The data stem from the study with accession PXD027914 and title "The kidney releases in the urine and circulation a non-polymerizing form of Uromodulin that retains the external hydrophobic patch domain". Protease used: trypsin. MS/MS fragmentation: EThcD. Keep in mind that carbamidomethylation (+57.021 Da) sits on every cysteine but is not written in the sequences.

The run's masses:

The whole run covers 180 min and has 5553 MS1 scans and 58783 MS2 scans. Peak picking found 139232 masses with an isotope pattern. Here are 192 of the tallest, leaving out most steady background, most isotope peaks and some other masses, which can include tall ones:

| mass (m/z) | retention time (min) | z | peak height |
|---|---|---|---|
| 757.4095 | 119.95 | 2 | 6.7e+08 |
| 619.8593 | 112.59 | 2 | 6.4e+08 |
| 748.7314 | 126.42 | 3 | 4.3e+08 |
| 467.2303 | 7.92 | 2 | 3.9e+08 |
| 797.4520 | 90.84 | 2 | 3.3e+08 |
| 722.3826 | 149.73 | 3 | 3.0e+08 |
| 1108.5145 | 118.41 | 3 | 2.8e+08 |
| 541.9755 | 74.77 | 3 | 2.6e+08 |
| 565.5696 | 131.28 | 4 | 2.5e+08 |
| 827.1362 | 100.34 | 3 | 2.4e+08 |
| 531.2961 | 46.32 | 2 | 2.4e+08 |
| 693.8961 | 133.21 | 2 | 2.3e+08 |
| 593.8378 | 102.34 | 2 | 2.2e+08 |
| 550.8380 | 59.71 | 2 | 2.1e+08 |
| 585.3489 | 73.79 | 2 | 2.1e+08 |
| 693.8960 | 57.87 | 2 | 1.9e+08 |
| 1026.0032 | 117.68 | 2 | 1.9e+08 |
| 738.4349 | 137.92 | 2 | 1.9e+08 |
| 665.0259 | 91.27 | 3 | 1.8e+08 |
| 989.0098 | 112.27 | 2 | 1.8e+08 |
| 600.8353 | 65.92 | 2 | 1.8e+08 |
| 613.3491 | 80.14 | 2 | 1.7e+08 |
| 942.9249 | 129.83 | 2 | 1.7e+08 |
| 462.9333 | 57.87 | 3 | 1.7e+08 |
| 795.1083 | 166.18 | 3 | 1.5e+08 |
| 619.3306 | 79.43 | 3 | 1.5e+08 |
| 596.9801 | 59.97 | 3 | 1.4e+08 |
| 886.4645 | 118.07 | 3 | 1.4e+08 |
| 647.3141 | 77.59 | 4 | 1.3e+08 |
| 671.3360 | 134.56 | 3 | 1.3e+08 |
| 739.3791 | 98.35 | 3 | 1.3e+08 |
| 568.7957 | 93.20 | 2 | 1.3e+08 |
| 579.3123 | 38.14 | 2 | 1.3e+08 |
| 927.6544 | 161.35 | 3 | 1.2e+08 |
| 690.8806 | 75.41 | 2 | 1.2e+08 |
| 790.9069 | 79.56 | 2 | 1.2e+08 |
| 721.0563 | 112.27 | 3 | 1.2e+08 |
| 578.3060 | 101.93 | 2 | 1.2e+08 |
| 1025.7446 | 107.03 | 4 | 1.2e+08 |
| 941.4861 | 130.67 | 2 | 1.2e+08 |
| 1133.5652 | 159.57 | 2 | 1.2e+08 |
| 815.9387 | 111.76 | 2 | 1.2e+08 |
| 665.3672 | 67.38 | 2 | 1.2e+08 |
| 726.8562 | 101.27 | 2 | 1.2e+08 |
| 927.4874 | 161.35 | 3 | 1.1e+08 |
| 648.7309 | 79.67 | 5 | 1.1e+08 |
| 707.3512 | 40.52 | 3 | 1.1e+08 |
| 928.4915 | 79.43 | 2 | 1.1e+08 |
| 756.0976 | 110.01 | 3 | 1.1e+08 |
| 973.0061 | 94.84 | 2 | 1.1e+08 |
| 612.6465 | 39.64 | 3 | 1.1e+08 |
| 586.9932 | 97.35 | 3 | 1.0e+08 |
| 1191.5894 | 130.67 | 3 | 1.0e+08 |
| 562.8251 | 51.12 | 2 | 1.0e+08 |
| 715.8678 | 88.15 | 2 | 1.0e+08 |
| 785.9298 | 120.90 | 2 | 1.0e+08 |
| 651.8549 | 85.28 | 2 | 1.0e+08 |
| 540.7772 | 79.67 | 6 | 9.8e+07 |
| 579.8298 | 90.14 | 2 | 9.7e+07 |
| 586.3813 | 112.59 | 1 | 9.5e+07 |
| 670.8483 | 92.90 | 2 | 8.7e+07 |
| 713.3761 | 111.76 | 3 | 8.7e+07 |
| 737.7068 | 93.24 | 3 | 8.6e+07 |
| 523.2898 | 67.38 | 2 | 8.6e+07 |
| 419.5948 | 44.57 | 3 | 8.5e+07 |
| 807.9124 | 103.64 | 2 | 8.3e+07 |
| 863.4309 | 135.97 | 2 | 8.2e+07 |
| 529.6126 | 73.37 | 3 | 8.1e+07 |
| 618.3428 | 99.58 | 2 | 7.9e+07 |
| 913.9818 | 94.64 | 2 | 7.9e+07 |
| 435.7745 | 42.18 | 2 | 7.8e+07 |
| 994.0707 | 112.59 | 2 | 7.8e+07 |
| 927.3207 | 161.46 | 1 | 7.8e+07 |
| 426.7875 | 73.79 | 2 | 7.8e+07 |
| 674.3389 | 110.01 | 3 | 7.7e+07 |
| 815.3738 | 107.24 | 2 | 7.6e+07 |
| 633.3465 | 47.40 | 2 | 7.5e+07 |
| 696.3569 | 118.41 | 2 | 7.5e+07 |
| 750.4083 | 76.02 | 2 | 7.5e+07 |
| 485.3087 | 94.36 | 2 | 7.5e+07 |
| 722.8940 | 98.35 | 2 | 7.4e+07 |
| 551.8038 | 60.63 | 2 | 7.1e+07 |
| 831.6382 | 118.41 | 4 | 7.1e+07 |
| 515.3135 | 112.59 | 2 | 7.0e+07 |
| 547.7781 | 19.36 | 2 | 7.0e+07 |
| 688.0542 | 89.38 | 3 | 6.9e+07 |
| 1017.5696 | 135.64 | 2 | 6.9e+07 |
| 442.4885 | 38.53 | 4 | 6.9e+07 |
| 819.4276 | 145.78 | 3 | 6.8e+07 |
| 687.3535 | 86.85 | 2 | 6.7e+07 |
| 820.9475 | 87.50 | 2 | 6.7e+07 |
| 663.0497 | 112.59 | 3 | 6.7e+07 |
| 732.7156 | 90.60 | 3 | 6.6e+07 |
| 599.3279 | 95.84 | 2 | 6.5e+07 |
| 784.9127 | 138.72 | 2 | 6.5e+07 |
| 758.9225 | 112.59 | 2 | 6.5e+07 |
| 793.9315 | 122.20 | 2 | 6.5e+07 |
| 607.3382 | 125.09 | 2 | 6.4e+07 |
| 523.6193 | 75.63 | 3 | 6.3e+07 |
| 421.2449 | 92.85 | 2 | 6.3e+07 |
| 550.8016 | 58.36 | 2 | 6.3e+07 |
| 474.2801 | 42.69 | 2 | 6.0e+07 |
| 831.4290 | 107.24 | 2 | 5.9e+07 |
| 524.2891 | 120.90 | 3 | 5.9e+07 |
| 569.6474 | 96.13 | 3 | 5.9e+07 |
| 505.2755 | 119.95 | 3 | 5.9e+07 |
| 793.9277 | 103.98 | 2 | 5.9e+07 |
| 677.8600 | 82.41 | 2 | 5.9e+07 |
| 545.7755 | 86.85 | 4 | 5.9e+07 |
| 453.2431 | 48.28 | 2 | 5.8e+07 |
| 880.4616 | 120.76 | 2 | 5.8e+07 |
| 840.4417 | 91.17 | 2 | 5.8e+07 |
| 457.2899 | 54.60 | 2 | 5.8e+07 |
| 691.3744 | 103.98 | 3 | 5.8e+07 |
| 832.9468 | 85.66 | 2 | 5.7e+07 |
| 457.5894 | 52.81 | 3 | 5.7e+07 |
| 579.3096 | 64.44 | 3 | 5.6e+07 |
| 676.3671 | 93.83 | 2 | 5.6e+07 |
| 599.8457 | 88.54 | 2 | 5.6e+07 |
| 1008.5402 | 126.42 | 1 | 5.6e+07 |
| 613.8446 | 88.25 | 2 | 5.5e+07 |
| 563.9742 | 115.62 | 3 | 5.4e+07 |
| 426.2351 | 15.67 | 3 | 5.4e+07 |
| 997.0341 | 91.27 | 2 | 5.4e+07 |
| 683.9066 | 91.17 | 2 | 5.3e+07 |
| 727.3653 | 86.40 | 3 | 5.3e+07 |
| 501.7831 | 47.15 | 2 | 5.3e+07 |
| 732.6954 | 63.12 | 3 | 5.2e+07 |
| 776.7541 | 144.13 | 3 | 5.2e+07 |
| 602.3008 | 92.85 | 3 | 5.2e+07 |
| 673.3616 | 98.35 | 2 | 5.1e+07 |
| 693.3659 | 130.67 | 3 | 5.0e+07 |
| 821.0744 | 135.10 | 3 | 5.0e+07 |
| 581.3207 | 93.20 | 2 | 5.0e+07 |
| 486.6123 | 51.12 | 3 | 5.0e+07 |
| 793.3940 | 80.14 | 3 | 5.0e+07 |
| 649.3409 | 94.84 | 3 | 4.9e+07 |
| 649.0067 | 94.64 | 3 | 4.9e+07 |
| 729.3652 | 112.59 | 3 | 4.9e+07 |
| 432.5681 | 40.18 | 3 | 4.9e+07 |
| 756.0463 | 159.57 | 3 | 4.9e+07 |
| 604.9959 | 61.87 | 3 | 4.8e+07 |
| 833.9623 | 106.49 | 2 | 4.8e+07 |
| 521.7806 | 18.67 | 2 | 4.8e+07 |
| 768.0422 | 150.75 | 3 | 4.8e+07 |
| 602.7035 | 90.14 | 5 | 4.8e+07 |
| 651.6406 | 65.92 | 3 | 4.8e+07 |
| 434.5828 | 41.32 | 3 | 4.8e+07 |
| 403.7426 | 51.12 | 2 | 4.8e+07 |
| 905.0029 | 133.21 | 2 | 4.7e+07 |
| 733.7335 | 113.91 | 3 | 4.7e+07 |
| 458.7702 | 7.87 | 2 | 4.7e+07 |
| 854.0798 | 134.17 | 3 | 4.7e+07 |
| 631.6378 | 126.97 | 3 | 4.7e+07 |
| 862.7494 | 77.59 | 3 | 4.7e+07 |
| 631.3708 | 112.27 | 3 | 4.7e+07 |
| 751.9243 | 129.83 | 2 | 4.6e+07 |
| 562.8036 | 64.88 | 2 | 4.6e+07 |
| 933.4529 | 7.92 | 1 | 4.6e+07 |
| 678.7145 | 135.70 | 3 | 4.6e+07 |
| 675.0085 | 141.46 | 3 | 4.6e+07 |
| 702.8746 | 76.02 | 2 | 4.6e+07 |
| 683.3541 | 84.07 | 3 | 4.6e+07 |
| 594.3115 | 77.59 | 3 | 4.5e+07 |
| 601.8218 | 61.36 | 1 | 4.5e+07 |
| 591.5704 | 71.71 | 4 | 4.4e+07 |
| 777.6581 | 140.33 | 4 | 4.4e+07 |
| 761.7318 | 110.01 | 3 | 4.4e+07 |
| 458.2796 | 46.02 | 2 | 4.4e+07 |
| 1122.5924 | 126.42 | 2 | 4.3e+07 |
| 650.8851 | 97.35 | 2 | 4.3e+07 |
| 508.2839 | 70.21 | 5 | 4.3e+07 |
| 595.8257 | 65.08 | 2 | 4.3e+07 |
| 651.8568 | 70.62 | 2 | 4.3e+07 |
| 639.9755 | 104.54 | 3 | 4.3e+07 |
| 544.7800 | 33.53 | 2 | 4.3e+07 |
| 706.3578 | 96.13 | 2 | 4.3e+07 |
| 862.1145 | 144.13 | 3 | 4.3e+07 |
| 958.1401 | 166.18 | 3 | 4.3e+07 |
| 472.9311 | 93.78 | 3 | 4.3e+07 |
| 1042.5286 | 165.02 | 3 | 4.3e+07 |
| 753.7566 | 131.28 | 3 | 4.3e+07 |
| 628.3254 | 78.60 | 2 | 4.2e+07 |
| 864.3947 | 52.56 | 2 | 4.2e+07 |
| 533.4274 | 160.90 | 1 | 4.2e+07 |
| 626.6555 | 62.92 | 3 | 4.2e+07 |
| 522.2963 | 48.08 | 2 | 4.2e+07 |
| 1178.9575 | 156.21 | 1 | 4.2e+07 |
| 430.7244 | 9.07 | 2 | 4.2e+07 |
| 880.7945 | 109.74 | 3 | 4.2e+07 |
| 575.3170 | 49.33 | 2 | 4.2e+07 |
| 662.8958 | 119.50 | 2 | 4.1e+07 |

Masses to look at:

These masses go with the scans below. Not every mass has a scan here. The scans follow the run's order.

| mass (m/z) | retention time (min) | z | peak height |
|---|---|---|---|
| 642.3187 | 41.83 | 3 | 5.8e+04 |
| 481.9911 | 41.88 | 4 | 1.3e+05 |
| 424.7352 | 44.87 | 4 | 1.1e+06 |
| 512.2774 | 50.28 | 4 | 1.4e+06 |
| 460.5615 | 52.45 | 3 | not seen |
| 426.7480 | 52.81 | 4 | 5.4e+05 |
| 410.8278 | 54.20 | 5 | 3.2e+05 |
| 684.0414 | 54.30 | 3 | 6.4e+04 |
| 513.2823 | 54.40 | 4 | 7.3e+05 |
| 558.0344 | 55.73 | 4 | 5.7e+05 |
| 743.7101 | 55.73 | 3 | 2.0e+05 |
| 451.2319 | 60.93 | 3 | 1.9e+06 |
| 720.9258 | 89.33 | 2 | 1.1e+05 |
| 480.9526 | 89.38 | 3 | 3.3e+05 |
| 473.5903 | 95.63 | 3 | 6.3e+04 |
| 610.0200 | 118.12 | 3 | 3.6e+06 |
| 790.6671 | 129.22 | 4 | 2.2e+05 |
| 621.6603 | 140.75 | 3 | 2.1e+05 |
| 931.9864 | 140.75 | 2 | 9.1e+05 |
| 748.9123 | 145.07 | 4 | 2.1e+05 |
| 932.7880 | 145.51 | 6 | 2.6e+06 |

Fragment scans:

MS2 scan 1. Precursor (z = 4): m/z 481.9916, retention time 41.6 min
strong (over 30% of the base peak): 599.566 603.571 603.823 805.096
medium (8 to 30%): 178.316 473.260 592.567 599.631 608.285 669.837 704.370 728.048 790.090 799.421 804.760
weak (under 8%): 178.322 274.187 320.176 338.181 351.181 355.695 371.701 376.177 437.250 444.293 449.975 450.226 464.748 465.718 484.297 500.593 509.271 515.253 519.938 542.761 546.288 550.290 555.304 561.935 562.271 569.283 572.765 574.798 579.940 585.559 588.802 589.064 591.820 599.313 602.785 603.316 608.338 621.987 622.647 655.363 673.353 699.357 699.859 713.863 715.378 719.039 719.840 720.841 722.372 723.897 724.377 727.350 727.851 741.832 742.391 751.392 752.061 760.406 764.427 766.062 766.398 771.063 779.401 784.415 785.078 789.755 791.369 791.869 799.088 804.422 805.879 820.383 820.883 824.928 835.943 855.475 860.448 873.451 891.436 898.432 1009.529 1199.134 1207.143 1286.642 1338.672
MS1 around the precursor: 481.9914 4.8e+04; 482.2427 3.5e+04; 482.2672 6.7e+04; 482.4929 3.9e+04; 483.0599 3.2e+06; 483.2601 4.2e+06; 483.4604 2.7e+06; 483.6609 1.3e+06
Likeliest peptide: GALGKDPAADVYYDEGRK (confidence 0.99)
Peak annotations:
| m/z | ion |
|---|---|
| 320.176 | b_7++ |
| 355.695 | b_8++ |
| 376.177 | z_6++ |
| 444.293 | c_5 |
| 449.975 | y_16++++ |
| 450.226 | y_16++++ 13C |
| 465.718 | y_7++ |
| 473.260 | z_4 |
| 515.253 | y_8++ |
| 561.935 | y_15+++ |
| 562.271 | y_15+++ 13C |
| 572.765 | y_9++ |
| 599.631 | y_16+++ |
| 608.285 | y_10++ |
| 655.363 | c_7-H |
| 669.837 | c_13++ |
| 727.350 | c_14++ |
| 727.851 | c_14++ 13C |
| 741.832 | z_13++ |
| 791.869 | c_15++ |
| 805.879 | z_14++ |
| 820.383 | c_16++ |
| 820.883 | c_16++ 13C |
| 898.432 | c_17++ |
| 1338.672 | c_13 |

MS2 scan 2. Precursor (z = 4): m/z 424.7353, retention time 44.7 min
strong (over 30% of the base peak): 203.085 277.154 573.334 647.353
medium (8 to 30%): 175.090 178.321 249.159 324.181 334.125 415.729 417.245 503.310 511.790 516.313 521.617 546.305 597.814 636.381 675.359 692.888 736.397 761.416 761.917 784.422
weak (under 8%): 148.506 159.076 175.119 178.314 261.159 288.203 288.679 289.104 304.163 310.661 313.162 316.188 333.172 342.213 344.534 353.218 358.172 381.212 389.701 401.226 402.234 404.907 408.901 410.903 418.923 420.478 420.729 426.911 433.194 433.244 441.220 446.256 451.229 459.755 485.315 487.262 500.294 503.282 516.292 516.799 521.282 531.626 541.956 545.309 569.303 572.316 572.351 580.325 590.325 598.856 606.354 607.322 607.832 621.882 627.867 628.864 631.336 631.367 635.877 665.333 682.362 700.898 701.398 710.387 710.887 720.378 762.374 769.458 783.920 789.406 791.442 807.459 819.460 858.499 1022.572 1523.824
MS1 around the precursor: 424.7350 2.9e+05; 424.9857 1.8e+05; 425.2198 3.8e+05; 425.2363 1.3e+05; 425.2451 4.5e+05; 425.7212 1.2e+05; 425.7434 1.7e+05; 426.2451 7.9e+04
Likeliest peptide: SAHQLQLINDGKPFK (confidence 0.99)
Peak annotations:
| m/z | ion |
|---|---|
| 159.076 | b_2 |
| 277.154 | y_2-NH3 |
| 288.679 | y_5++ |
| 313.162 | c_3 |
| 333.172 | b_6++ |
| 344.534 | y_9+++ |
| 420.478 | parent-NH3++++ |
| 420.729 | parent-NH3++++ 13C |
| 441.220 | c_4 |
| 446.256 | b_8++ |
| 459.755 | y_8++ |
| 503.282 | b_9++ |
| 503.310 | z_4 |
| 511.790 | c_9++ |
| 516.292 | y_9++ |
| 516.799 | y_9++ 13C |
| 531.626 | z_14+++ |
| 569.303 | c_10++ |
| 572.316 | z_10++ |
| 580.325 | y_10++ |
| 597.814 | c_11++ |
| 627.867 | y_11-H2O++ |
| 628.864 | z_11++ |
| 665.333 | b_6 |
| 675.359 | z_6 |
| 682.362 | c_6 |
| 692.888 | z_12++ |
| 700.898 | y_12++ |
| 701.398 | y_12++ 13C |
| 710.387 | c_13++ |
| 710.887 | c_13++ 13C |
| 761.416 | z_13++ |
| 783.920 | c_14++ |
| 784.422 | c_14++ 13C |
| 789.406 | z_7 |
| 1022.572 | c_9 |
Looks chimeric with: AMMVEIR, 2+, precursor 425.22. Ions: y_1 175.119, b_2 203.085, y_2 288.203, b_3 334.125, y_3 417.245, b_4 433.194, y_4 516.313, y_5 647.353

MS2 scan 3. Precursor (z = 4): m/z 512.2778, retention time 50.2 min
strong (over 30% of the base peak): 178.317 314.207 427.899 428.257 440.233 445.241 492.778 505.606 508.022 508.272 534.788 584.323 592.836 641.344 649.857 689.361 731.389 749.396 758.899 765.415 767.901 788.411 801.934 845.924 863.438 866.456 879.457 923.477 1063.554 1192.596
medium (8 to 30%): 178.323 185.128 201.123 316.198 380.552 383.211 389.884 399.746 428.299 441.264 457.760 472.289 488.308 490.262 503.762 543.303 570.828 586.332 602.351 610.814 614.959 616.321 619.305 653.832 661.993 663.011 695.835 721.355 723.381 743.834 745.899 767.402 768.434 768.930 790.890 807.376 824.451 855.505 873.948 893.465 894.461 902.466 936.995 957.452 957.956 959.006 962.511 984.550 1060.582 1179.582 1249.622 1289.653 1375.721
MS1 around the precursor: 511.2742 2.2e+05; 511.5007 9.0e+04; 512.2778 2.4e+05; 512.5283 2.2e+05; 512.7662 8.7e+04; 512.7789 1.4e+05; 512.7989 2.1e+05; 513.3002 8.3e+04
Likeliest peptide: LANEKPKGETVNYNDLLK (confidence 0.99)
Peak annotations:
| m/z | ion |
|---|---|
| 185.128 | b_2 |
| 201.123 | int. TV |
| 316.198 | c_3 |
| 383.211 | y_6++ |
| 389.884 | b_11+++ |
| 399.746 | c_7++ |
| 427.899 | b_12+++ |
| 428.257 | c_8++ |
| 440.233 | y_7++ |
| 445.241 | c_4 |
| 472.289 | z_4 |
| 488.308 | y_4 |
| 492.778 | c_9++ |
| 508.022 | parent-NH3++++ |
| 508.272 | parent-NH3++++ 13C |
| 534.788 | b_10++ |
| 543.303 | c_10++ |
| 584.323 | b_11++ |
| 586.332 | z_5 |
| 592.836 | c_11++ |
| 602.351 | y_5 |
| 641.344 | b_12++ |
| 649.857 | c_12++ |
| 689.361 | z_12++ |
| 731.389 | c_13++ |
| 745.899 | y_13++ |
| 749.396 | z_6 |
| 765.415 | y_6 |
| 788.411 | c_14++ |
| 801.934 | z_14++ |
| 845.924 | c_15++ |
| 855.505 | c_8 |
| 863.438 | z_7 |
| 866.456 | z_15++ |
| 879.457 | y_7 |
| 902.466 | c_16++ |
| 923.477 | z_16++ |
| 959.006 | c_17++ |
| 962.511 | z_8 |
| 984.550 | c_9 |
| 1063.554 | z_9 |
| 1192.596 | z_10 |
| 1249.622 | z_11 |
| 1375.721 | y_12-H2O |

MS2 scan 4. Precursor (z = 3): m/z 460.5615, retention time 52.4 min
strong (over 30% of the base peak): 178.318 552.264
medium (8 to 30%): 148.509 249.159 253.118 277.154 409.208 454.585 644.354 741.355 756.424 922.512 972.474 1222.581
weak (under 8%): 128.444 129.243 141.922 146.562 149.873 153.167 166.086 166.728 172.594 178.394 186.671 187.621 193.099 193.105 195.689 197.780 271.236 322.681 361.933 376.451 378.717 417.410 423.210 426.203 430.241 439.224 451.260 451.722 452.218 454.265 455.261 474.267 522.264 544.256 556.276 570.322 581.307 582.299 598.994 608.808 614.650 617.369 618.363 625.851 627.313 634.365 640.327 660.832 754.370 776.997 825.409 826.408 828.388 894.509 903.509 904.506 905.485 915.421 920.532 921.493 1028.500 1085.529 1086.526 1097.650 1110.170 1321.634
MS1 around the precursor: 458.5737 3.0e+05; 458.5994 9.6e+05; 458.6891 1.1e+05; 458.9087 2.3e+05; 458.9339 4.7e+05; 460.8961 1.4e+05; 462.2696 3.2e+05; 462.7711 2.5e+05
Likeliest peptide: YIDFANSSLGHR (confidence 0.75); YIDFANSSIGHR (confidence 0.25)
Peak annotations, assuming the first:
| m/z | ion |
|---|---|
| 249.159 | a_2 |
| 277.154 | b_2 |
| 409.208 | c_3 |
| 544.256 | z_10++ |
| 552.264 | y_10++ |
| 556.276 | c_4 |
| 608.808 | y_11++ |
| 627.313 | c_5 |
| 640.327 | z_6 |
| 741.355 | c_6 |
| 754.370 | z_7 |
| 825.409 | z_8 |
| 828.388 | c_7 |
| 915.421 | c_8 |
| 972.474 | z_9 |
| 1028.500 | c_9 |
| 1085.529 | c_10 |
| 1086.526 | c_10 13C |
| 1222.581 | c_11 |

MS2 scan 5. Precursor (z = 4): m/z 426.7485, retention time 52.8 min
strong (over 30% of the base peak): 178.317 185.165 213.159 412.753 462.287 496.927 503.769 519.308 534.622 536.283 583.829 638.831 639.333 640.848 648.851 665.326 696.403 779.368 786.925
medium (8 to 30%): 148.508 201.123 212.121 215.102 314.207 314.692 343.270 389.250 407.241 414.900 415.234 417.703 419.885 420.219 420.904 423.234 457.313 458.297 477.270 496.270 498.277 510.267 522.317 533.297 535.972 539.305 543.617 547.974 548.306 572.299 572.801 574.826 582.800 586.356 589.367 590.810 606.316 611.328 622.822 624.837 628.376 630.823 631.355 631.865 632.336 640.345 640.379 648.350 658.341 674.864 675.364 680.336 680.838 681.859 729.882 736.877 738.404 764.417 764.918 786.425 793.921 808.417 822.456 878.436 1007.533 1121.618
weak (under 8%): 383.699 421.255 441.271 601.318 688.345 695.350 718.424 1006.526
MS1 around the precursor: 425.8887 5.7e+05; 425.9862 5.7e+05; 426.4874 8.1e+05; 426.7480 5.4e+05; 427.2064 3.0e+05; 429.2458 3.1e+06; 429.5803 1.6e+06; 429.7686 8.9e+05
Likeliest peptide: VLLNEKHPEDGVLLK (confidence 0.90)
Peak annotations:
| m/z | ion |
|---|---|
| 185.165 | a_2 |
| 213.159 | b_2 |
| 314.692 | z_6++ |
| 343.270 | c_3 |
| 457.313 | c_4 |
| 496.270 | z_9++ |
| 539.305 | c_9++ |
| 586.356 | c_5 |
| 624.837 | z_11++ |
| 628.376 | z_6 |
| 674.864 | c_12++ |
| 675.364 | c_12++ 13C |
| 681.859 | z_12++ |
| 738.404 | z_13++ |

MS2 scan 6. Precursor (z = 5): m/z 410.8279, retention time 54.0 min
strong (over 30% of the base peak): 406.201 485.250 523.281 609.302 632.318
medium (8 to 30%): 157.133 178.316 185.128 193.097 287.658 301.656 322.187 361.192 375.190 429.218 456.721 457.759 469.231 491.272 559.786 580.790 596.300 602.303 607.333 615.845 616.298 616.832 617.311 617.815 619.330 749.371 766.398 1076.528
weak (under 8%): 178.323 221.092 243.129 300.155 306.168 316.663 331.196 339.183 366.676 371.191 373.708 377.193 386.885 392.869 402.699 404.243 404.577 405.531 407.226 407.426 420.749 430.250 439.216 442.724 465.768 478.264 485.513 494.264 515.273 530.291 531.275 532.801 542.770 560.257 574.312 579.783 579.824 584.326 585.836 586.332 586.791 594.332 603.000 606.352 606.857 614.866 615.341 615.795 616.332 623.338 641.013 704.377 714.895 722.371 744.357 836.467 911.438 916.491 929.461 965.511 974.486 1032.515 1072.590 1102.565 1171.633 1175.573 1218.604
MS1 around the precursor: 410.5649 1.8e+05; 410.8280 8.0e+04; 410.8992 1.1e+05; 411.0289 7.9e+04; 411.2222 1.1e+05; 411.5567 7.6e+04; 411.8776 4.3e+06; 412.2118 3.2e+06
Likeliest peptide: LAEYLDKHGLTAVAIHGNK (confidence 0.90)
Peak annotations:
| m/z | ion |
|---|---|
| 157.133 | a_2 |
| 185.128 | b_2 |
| 331.196 | c_3 |
| 407.226 | parent-H2O^5 |
| 407.426 | parent-NH3^5 |
| 439.216 | z_4 |
| 494.264 | c_4 |
| 532.801 | z_11++ |
| 574.312 | z_16+++ |
| 603.000 | c_17+++ |
| 623.338 | z_6 |
| 641.013 | c_18+++ |
| 714.895 | c_13++ |
| 722.371 | c_6 |

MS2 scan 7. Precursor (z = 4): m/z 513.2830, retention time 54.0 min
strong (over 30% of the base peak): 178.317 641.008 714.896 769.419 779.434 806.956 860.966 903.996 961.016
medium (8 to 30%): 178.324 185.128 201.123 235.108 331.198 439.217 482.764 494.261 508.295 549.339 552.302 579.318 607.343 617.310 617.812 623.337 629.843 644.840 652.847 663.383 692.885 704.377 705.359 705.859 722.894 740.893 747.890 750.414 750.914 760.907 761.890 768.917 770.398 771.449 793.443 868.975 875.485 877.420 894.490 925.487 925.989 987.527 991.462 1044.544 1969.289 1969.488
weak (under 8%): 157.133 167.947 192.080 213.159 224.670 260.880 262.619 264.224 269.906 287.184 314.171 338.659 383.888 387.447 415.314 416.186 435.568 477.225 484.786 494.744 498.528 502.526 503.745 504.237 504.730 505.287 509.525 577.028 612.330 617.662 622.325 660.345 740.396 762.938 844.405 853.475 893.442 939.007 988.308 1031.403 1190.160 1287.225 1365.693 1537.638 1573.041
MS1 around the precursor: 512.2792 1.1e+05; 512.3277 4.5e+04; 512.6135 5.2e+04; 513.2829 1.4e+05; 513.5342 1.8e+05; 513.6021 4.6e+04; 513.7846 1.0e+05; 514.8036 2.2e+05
Same neutral mass as scan 6, in a different charge state and at about the same time. Recurring here: scan 6's b_2, c_3, c_4, c_13++, c_18+++, z_4 and z_6.
Likeliest peptide: LAEYLDKHGLTAVAIHGNK (confidence 0.99)
Peak annotations:
| m/z | ion |
|---|---|
| 157.133 | a_2 |
| 185.128 | b_2 |
| 314.171 | b_3 |
| 331.198 | c_3 |
| 439.217 | z_4 |
| 494.261 | c_4 |
| 552.302 | z_5 |
| 579.318 | c_10++ |
| 607.343 | c_5 |
| 622.325 | y_6-NH3 |
| 623.337 | z_6 |
| 629.843 | c_11++ |
| 641.008 | c_18+++ |
| 714.896 | c_13++ |
| 722.894 | z_14++ |
| 750.414 | c_14++ |
| 750.914 | c_14++ 13C |
| 779.434 | z_15++ |
| 793.443 | z_8 |
| 806.956 | c_15++ |
| 860.966 | z_16++ |
| 868.975 | y_16++ |
| 875.485 | c_16++ |
| 894.490 | z_9 |
| 903.996 | c_17++ |
| 925.487 | z_17++ |
| 925.989 | z_17++ 13C |
| 961.016 | c_18++ |
| 987.527 | c_8 |
| 1044.544 | c_9 |

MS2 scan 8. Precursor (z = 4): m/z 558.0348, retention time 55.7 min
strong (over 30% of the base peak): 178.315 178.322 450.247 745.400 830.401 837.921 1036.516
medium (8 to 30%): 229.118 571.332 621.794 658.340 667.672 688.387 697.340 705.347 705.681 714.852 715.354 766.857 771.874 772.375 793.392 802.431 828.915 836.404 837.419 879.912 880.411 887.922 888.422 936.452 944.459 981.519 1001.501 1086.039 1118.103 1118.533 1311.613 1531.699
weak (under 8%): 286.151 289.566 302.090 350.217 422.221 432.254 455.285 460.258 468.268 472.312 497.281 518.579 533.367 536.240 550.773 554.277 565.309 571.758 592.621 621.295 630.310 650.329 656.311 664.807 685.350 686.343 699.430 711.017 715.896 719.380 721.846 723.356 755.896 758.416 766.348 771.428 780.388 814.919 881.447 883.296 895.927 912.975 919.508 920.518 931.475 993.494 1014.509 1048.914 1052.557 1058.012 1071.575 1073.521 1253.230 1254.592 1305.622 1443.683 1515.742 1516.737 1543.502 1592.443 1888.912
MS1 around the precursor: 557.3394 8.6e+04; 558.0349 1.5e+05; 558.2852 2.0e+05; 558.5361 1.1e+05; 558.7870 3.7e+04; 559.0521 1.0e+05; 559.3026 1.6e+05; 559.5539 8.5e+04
Likeliest peptide: VEILSENEGEHGGYKEVIAR (confidence 0.99)
Peak annotations:
| m/z | ion |
|---|---|
| 229.118 | b_2 |
| 350.217 | z_6++ |
| 455.285 | b_4 |
| 460.258 | z_8++ |
| 468.268 | y_8++ |
| 472.312 | c_4 |
| 565.309 | y_10++ |
| 571.332 | z_5 |
| 650.329 | z_12++ |
| 656.311 | c_12++ |
| 658.340 | y_12++ |
| 667.672 | y_18+++ |
| 688.387 | c_6 |
| 699.430 | z_6 |
| 705.347 | z_19+++ |
| 705.681 | z_19+++ 13C |
| 714.852 | z_13++ |
| 715.354 | z_13++ 13C |
| 766.348 | c_14++ |
| 771.874 | z_14++ |
| 772.375 | z_14++ 13C |
| 802.431 | c_7 |
| 830.401 | c_15++ |
| 879.912 | z_16++ |
| 880.411 | z_16++ 13C |
| 887.922 | y_16++ |
| 888.422 | y_16++ 13C |
| 919.508 | z_8 |
| 920.518 | z_8+H |
| 931.475 | c_8 |
| 936.452 | z_17++ |
| 944.459 | y_17++ |
| 1036.516 | c_19++ |
| 1254.592 | c_11 |
| 1311.613 | c_12 |
| 1531.699 | c_14 |

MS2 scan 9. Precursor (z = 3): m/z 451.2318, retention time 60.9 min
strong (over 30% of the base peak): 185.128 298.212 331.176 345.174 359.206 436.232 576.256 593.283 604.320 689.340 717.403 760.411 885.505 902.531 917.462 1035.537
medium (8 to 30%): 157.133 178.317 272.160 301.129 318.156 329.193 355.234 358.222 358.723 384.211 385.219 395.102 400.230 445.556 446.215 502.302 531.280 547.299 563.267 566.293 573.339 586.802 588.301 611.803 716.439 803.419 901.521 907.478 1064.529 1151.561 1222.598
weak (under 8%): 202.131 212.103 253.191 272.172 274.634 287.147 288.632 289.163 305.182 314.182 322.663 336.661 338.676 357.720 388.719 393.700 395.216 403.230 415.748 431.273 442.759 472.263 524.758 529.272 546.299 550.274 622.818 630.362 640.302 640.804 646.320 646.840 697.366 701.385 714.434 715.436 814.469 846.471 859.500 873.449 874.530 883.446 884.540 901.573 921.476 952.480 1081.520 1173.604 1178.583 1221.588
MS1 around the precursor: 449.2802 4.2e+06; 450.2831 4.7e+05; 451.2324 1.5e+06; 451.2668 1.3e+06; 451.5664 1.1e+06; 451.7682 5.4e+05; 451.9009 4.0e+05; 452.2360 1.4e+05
Likeliest peptide: YHQFLPNFSAK (confidence 0.99)
Peak annotations:
| m/z | ion |
|---|---|
| 202.131 | z_2 |
| 212.103 | int. PN |
| 288.632 | b_4++ |
| 289.163 | z_3 |
| 301.129 | b_2 |
| 305.182 | y_3 |
| 318.156 | c_2 |
| 336.661 | b_5-NH3++ |
| 345.174 | b_5++ |
| 388.719 | y_7++ |
| 393.700 | b_6++ |
| 436.232 | z_4 |
| 445.556 | parent-NH3+++ |
| 446.215 | c_3 |
| 550.274 | z_5 |
| 566.293 | y_5 |
| 576.256 | b_4 |
| 586.802 | z_10++ |
| 593.283 | c_4 |
| 611.803 | c_10++ |
| 646.320 | y_6-NH3 |
| 689.340 | b_5 |
| 760.411 | z_7 |
| 803.419 | c_6 |
| 907.478 | z_8 |
| 917.462 | c_7 |
| 1035.537 | z_9 |
| 1064.529 | c_8 |
| 1151.561 | c_9 |
| 1173.604 | z_10+H |
| 1221.588 | c_10-H |
| 1222.598 | c_10 |
Looks chimeric with: ALIGFAGPR, 2+, precursor 451.27. Ions: b_2 185.128, y_2 272.172, b_3 298.212, y_3 329.193, b_4 355.234, y_4 400.230, b_5 502.302, y_5 547.299, b_6 573.339, y_6 604.320, b_7 630.362, y_7 717.403

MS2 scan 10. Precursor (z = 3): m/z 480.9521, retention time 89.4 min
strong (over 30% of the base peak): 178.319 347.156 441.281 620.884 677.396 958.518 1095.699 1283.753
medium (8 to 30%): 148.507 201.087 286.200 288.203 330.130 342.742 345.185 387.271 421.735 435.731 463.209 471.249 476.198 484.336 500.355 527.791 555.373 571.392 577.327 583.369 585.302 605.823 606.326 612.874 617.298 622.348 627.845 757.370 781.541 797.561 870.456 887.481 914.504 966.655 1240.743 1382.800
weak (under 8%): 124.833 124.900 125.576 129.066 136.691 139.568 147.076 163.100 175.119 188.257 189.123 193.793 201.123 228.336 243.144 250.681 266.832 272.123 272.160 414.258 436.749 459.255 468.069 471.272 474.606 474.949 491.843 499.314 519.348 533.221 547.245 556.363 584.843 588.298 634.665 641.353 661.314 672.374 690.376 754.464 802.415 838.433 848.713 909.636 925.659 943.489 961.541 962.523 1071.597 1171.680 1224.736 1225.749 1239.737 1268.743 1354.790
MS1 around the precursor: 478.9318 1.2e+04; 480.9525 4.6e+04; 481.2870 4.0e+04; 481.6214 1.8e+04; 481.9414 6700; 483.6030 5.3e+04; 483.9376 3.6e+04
Likeliest peptide: AEEEGKLIALVIR (confidence 0.99)
Peak annotations:
| m/z | ion |
|---|---|
| 175.119 | y_1 |
| 201.087 | b_2 |
| 250.681 | y_4++ |
| 286.200 | y_5++ |
| 288.203 | y_2 |
| 330.130 | b_3 |
| 342.742 | y_6++ |
| 347.156 | c_3 |
| 387.271 | y_3 |
| 414.258 | y_11+++ |
| 435.731 | b_8++ |
| 471.249 | b_9++ |
| 474.949 | parent-H2O+++ |
| 476.198 | c_4 |
| 484.336 | z_4 |
| 491.843 | y_9++ |
| 500.355 | y_4 |
| 527.791 | b_10++ |
| 533.221 | c_5 |
| 555.373 | z_5 |
| 556.363 | y_10++ |
| 571.392 | y_5 |
| 577.327 | b_11++ |
| 612.874 | z_11++ |
| 620.884 | y_11++ |
| 661.314 | c_6 |
| 677.396 | z_12++ |
| 757.370 | b_7 |
| 781.541 | z_7 |
| 797.561 | y_7 |
| 870.456 | b_8 |
| 887.481 | c_8 |
| 909.636 | z_8 |
| 925.659 | y_8 |
| 958.518 | c_9 |
| 966.655 | z_9 |
| 1071.597 | c_10 |
| 1095.699 | z_10 |
| 1224.736 | z_11 |
| 1225.749 | z_11+H |
| 1283.753 | c_12 |
| 1354.790 | z_12+H |

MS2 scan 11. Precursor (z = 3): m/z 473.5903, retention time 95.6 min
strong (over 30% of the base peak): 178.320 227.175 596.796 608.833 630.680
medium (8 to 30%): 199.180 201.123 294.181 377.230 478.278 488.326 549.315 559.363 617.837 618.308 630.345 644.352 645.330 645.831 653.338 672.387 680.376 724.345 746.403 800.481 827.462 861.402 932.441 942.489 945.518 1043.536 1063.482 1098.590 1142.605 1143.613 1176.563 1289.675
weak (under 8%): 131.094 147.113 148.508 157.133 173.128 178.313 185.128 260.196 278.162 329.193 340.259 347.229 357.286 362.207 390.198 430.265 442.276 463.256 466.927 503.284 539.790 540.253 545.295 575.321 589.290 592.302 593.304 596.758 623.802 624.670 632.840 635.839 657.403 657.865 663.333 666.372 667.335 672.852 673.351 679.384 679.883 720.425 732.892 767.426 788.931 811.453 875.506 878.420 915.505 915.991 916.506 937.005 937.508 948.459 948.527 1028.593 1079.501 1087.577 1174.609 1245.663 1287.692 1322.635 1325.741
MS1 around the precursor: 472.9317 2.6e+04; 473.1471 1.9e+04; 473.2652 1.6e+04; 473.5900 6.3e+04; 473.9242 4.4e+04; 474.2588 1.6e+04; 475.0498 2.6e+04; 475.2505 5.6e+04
Likeliest peptide: ILLMAHMDTVFK (confidence 0.99)
Peak annotations:
| m/z | ion |
|---|---|
| 131.094 | z_1 |
| 147.113 | y_1 |
| 173.128 | int. TV-CO |
| 199.180 | a_2 |
| 201.123 | int. TV |
| 227.175 | b_2 |
| 278.162 | z_2 |
| 294.181 | y_2 |
| 340.259 | b_3 |
| 357.286 | c_3 |
| 377.230 | z_3 |
| 478.278 | z_4 |
| 488.326 | c_4 |
| 540.253 | y_9++ |
| 559.363 | c_5 |
| 592.302 | y_5-NH3 |
| 593.304 | z_5 |
| 596.796 | y_10++ |
| 653.338 | y_11++ |
| 724.345 | z_6 |
| 827.462 | c_7 |
| 861.402 | z_7 |
| 932.441 | z_8 |
| 942.489 | c_8 |
| 948.459 | y_8 |
| 1043.536 | c_9 |
| 1063.482 | z_9 |
| 1079.501 | y_9 |
| 1142.605 | c_10 |
| 1143.613 | c_10 13C |
| 1176.563 | z_10 |
| 1289.675 | c_11 |

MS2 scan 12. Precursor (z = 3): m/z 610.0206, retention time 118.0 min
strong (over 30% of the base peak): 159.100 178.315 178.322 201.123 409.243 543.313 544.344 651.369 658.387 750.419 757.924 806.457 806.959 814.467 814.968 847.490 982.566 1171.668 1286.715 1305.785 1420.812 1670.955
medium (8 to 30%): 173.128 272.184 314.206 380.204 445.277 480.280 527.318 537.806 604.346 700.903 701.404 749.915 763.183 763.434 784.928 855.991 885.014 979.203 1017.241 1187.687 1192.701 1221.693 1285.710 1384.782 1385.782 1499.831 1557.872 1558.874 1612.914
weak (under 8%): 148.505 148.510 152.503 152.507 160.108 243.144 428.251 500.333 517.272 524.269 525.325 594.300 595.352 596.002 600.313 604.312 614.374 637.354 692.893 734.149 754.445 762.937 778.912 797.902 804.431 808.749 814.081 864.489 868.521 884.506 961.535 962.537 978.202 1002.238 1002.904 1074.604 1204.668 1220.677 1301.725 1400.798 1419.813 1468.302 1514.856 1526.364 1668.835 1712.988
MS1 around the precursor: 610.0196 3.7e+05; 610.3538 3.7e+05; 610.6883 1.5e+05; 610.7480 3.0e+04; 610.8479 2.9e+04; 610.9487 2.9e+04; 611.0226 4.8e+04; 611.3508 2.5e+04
Likeliest peptide: TVLNVNIPNLPIDHIR (confidence 0.50); TVLNVNIPNLPLDHIR (confidence 0.50)
Peak annotations, assuming the first:
| m/z | ion |
|---|---|
| 159.100 | z_1 |
| 173.128 | a_2 |
| 201.123 | b_2 |
| 272.184 | z_2 |
| 314.206 | b_3 |
| 409.243 | z_3 |
| 428.251 | b_4 |
| 445.277 | c_4 |
| 524.269 | z_4 |
| 527.318 | b_5 |
| 537.806 | y_9++ |
| 543.313 | y_14+++ |
| 544.344 | c_5 |
| 604.346 | parent-NH3+++ |
| 637.354 | z_5 |
| 651.369 | y_11++ |
| 658.387 | c_6 |
| 692.893 | z_12++ |
| 700.903 | y_12++ |
| 701.404 | y_12++ 13C |
| 749.915 | z_13++ |
| 750.419 | y_6 |
| 754.445 | b_7 |
| 757.924 | y_13++ |
| 806.457 | z_14++ |
| 806.959 | z_14++ 13C |
| 814.467 | y_14++ |
| 814.968 | y_14++ 13C |
| 847.490 | z_7 |
| 855.991 | z_15++ |
| 868.521 | c_8 |
| 961.535 | z_8 |
| 962.537 | z_8+H |
| 982.566 | c_9 |
| 1074.604 | y_9 |
| 1171.668 | z_10 |
| 1187.687 | y_10 |
| 1192.701 | c_11 |
| 1285.710 | z_11 |
| 1286.715 | z_11+H |
| 1301.725 | y_11 |
| 1305.785 | c_12 |
| 1384.782 | z_12 |
| 1385.782 | b_13-H2O |
| 1400.798 | y_12 |
| 1419.813 | c_13-H |
| 1420.812 | c_13 |
| 1499.831 | z_13+H |
| 1557.872 | c_14 |
| 1558.874 | c_14 13C |
| 1612.914 | z_14+H |
| 1670.955 | c_15 |

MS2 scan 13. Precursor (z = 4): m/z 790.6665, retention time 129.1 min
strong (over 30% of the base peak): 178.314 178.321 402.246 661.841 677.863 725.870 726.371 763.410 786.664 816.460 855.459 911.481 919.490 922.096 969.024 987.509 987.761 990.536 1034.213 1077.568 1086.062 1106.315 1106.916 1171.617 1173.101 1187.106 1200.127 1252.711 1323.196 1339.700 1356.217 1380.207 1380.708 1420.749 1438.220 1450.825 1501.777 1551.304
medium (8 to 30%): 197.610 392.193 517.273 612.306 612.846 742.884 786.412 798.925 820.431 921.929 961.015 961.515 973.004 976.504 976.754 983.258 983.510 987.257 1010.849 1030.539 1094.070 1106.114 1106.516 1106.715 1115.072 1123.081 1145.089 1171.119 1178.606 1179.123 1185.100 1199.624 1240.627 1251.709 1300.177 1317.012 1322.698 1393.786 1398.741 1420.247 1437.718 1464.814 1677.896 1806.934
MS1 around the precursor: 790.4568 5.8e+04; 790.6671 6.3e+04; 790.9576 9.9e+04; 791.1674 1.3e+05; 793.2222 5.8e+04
Likeliest peptide: LRDDFVGIGSYVQPLEMGPPVGRPIQYR (confidence 0.99)
Peak annotations:
| m/z | ion |
|---|---|
| 402.246 | c_3 |
| 517.273 | c_4 |
| 612.306 | b_11++ |
| 661.841 | b_12++ |
| 677.863 | z_12++ |
| 725.870 | b_13++ |
| 726.371 | b_13++ 13C |
| 763.410 | c_6 |
| 786.412 | y_21+++ |
| 798.925 | z_14++ |
| 816.460 | z_6 |
| 820.431 | c_7 |
| 855.459 | y_15++ |
| 911.481 | z_16++ |
| 919.490 | y_16++ |
| 961.015 | z_17++ |
| 961.515 | z_17++ 13C |
| 969.024 | y_17++ |
| 990.536 | c_9 |
| 1010.849 | z_27+++ |
| 1077.568 | c_10 |
| 1086.062 | z_19++ |
| 1094.070 | y_19++ |
| 1171.119 | z_21++ |
| 1171.617 | z_21++ 13C |
| 1173.101 | c_22++ |
| 1179.123 | y_21++ |
| 1199.624 | z_22++ |
| 1200.127 | z_22++ 13C |
| 1240.627 | c_11 |
| 1339.700 | c_12 |
| 1356.217 | c_25++ |
| 1380.207 | z_25++ |
| 1380.708 | z_25++ 13C |
| 1420.247 | c_26++ |
| 1420.749 | c_26++ 13C |
| 1437.718 | z_26++ |
| 1438.220 | z_26++ 13C |
| 1501.777 | c_27++ |
| 1677.896 | c_15 |
| 1806.934 | c_16 |

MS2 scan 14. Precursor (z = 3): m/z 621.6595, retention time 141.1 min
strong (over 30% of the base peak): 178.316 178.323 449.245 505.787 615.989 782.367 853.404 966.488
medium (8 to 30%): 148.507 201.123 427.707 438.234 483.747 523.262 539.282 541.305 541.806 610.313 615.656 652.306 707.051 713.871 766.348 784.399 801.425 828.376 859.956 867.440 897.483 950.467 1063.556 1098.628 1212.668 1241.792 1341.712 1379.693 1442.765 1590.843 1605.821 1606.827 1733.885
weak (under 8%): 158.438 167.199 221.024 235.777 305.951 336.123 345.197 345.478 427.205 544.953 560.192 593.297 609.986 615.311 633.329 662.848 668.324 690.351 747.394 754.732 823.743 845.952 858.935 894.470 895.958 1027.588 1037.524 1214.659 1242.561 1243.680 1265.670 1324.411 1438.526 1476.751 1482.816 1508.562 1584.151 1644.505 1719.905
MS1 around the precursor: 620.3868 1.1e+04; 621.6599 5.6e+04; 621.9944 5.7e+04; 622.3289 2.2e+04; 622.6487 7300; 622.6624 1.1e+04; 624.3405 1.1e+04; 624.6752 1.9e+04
Likeliest peptide: EQILNWLLANETYQK (confidence 0.98)
Peak annotations:
| m/z | ion |
|---|---|
| 427.205 | y_7++ |
| 438.234 | y_3 |
| 483.747 | y_8++ |
| 523.262 | z_4 |
| 539.282 | y_4 |
| 615.656 | parent-H2O+++ |
| 615.989 | parent-NH3+++ |
| 633.329 | y_10++ |
| 652.306 | z_5 |
| 668.324 | y_5 |
| 690.351 | y_11++ |
| 766.348 | z_6 |
| 782.367 | y_6 |
| 784.399 | b_6 |
| 801.425 | c_6 |
| 853.404 | y_7 |
| 897.483 | b_7 |
| 950.467 | z_8 |
| 966.488 | y_8 |
| 1027.588 | c_8 |
| 1063.556 | z_9 |
| 1098.628 | c_9 |
| 1212.668 | c_10 |
| 1341.712 | c_11 |
| 1379.693 | y_11 |
| 1442.765 | c_12 |
| 1476.751 | z_12 |
| 1590.843 | z_13+H |
| 1605.821 | c_13 |
| 1606.827 | c_13 13C |
| 1733.885 | c_14 |

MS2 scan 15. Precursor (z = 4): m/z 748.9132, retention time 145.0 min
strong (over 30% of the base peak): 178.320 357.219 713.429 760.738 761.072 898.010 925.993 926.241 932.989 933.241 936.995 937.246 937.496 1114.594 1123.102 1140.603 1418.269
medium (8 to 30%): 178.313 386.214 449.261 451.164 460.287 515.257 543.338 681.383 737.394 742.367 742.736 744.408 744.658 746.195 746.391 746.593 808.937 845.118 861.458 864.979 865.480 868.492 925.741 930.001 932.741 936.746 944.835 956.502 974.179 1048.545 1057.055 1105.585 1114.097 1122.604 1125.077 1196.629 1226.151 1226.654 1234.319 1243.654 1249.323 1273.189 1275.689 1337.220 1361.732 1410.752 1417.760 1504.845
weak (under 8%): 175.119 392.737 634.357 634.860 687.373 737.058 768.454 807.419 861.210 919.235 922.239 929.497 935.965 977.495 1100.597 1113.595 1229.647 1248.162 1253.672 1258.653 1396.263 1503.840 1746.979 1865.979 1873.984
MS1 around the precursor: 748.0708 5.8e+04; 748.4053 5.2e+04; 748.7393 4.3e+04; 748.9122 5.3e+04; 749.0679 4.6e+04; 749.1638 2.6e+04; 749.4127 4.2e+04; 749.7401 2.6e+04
Likeliest peptide: RFQVVTLEPVVLHAEDFDLAPGVATLR (confidence 0.99)
Peak annotations:
| m/z | ion |
|---|---|
| 175.119 | y_1 |
| 357.219 | y_7++ |
| 392.737 | y_8++ |
| 449.261 | c_3 |
| 460.287 | y_4 |
| 543.338 | z_5 |
| 713.429 | y_7 |
| 737.058 | b_19+++ |
| 742.736 | c_19+++ |
| 744.408 | parent-H2O++++ |
| 744.658 | parent-NH3++++ |
| 760.738 | b_20+++ |
| 761.072 | b_20+++ 13C |
| 768.454 | z_8 |
| 845.118 | b_23+++ |
| 868.492 | c_15++ |
| 1048.545 | b_18++ |
| 1057.055 | c_18++ |
| 1113.595 | c_19++ |
| 1114.097 | c_19++ 13C |
| 1122.604 | y_21-H2O++ |
| 1123.102 | y_21-NH3++ |
| 1140.603 | b_20++ |
| 1226.151 | c_22++ |
| 1226.654 | c_22++ 13C |
| 1258.653 | z_12 |
| 1273.189 | z_24++ |
| 1275.689 | c_23++ |
| 1337.220 | z_25++ |
| 1361.732 | c_25++ |
| 1410.752 | z_26++ |
| 1418.269 | c_26++ |

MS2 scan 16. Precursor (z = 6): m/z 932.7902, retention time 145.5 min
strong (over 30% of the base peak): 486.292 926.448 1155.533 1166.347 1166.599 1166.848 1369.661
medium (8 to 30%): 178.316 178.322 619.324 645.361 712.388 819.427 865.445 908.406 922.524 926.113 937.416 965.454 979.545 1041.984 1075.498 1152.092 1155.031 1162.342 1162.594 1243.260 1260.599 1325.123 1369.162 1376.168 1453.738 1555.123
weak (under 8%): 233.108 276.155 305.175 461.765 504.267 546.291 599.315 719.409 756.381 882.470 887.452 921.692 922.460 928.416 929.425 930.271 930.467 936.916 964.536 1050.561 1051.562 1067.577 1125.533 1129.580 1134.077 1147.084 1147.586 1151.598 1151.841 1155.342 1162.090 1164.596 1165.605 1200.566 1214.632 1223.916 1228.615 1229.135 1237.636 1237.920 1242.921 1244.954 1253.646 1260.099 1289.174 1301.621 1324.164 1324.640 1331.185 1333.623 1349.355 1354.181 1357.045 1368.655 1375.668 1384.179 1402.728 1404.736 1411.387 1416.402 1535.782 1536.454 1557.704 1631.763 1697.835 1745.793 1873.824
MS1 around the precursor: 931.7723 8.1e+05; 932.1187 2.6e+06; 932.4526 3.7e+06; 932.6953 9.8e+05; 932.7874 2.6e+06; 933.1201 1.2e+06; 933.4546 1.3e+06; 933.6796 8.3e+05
Likeliest peptide: unassigned
Several fragments fit a peptide of similar m/z: LGFDLVGYGCTTCIGNSGPLPEPIEK, 3+, precursor 932.12. Ions: y_2 276.155, y_4 486.292, b_5 546.291, b_6 645.361, y_6 712.388, b_8 865.445, y_8 922.524, y_9 979.545, y_12 1237.636, b_14 1557.704

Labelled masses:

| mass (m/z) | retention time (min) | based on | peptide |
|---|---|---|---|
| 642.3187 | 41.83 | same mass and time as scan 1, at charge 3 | GALGKDPAADVYYDEGRK |
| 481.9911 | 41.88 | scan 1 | GALGKDPAADVYYDEGRK |
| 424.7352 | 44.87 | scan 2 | SAHQLQLINDGKPFK |
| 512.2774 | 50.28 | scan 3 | LANEKPKGETVNYNDLLK |
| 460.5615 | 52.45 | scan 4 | YIDFANSSLGHR (I or L uncertain) |
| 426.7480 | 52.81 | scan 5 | VLLNEKHPEDGVLLK |
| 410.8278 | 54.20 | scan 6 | LAEYLDKHGLTAVAIHGNK |
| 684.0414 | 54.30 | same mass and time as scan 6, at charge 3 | LAEYLDKHGLTAVAIHGNK |
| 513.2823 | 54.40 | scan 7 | LAEYLDKHGLTAVAIHGNK |
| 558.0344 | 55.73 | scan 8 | VEILSENEGEHGGYKEVIAR |
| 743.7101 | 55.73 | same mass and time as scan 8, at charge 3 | VEILSENEGEHGGYKEVIAR |
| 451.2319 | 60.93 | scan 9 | YHQFLPNFSAK |
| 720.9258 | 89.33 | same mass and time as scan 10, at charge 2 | AEEEGKLIALVIR |
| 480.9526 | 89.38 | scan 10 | AEEEGKLIALVIR |
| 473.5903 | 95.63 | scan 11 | ILLMAHMDTVFK |
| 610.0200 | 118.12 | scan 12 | TVLNVNIPNLPIDHIR (I or L uncertain) |
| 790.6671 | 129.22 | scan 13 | LRDDFVGIGSYVQPLEMGPPVGRPIQYR |
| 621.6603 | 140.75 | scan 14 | EQILNWLLANETYQK |
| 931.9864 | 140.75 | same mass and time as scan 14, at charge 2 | EQILNWLLANETYQK |
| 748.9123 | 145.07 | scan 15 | RFQVVTLEPVVLHAEDFDLAPGVATLR |
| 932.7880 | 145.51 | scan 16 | unknown |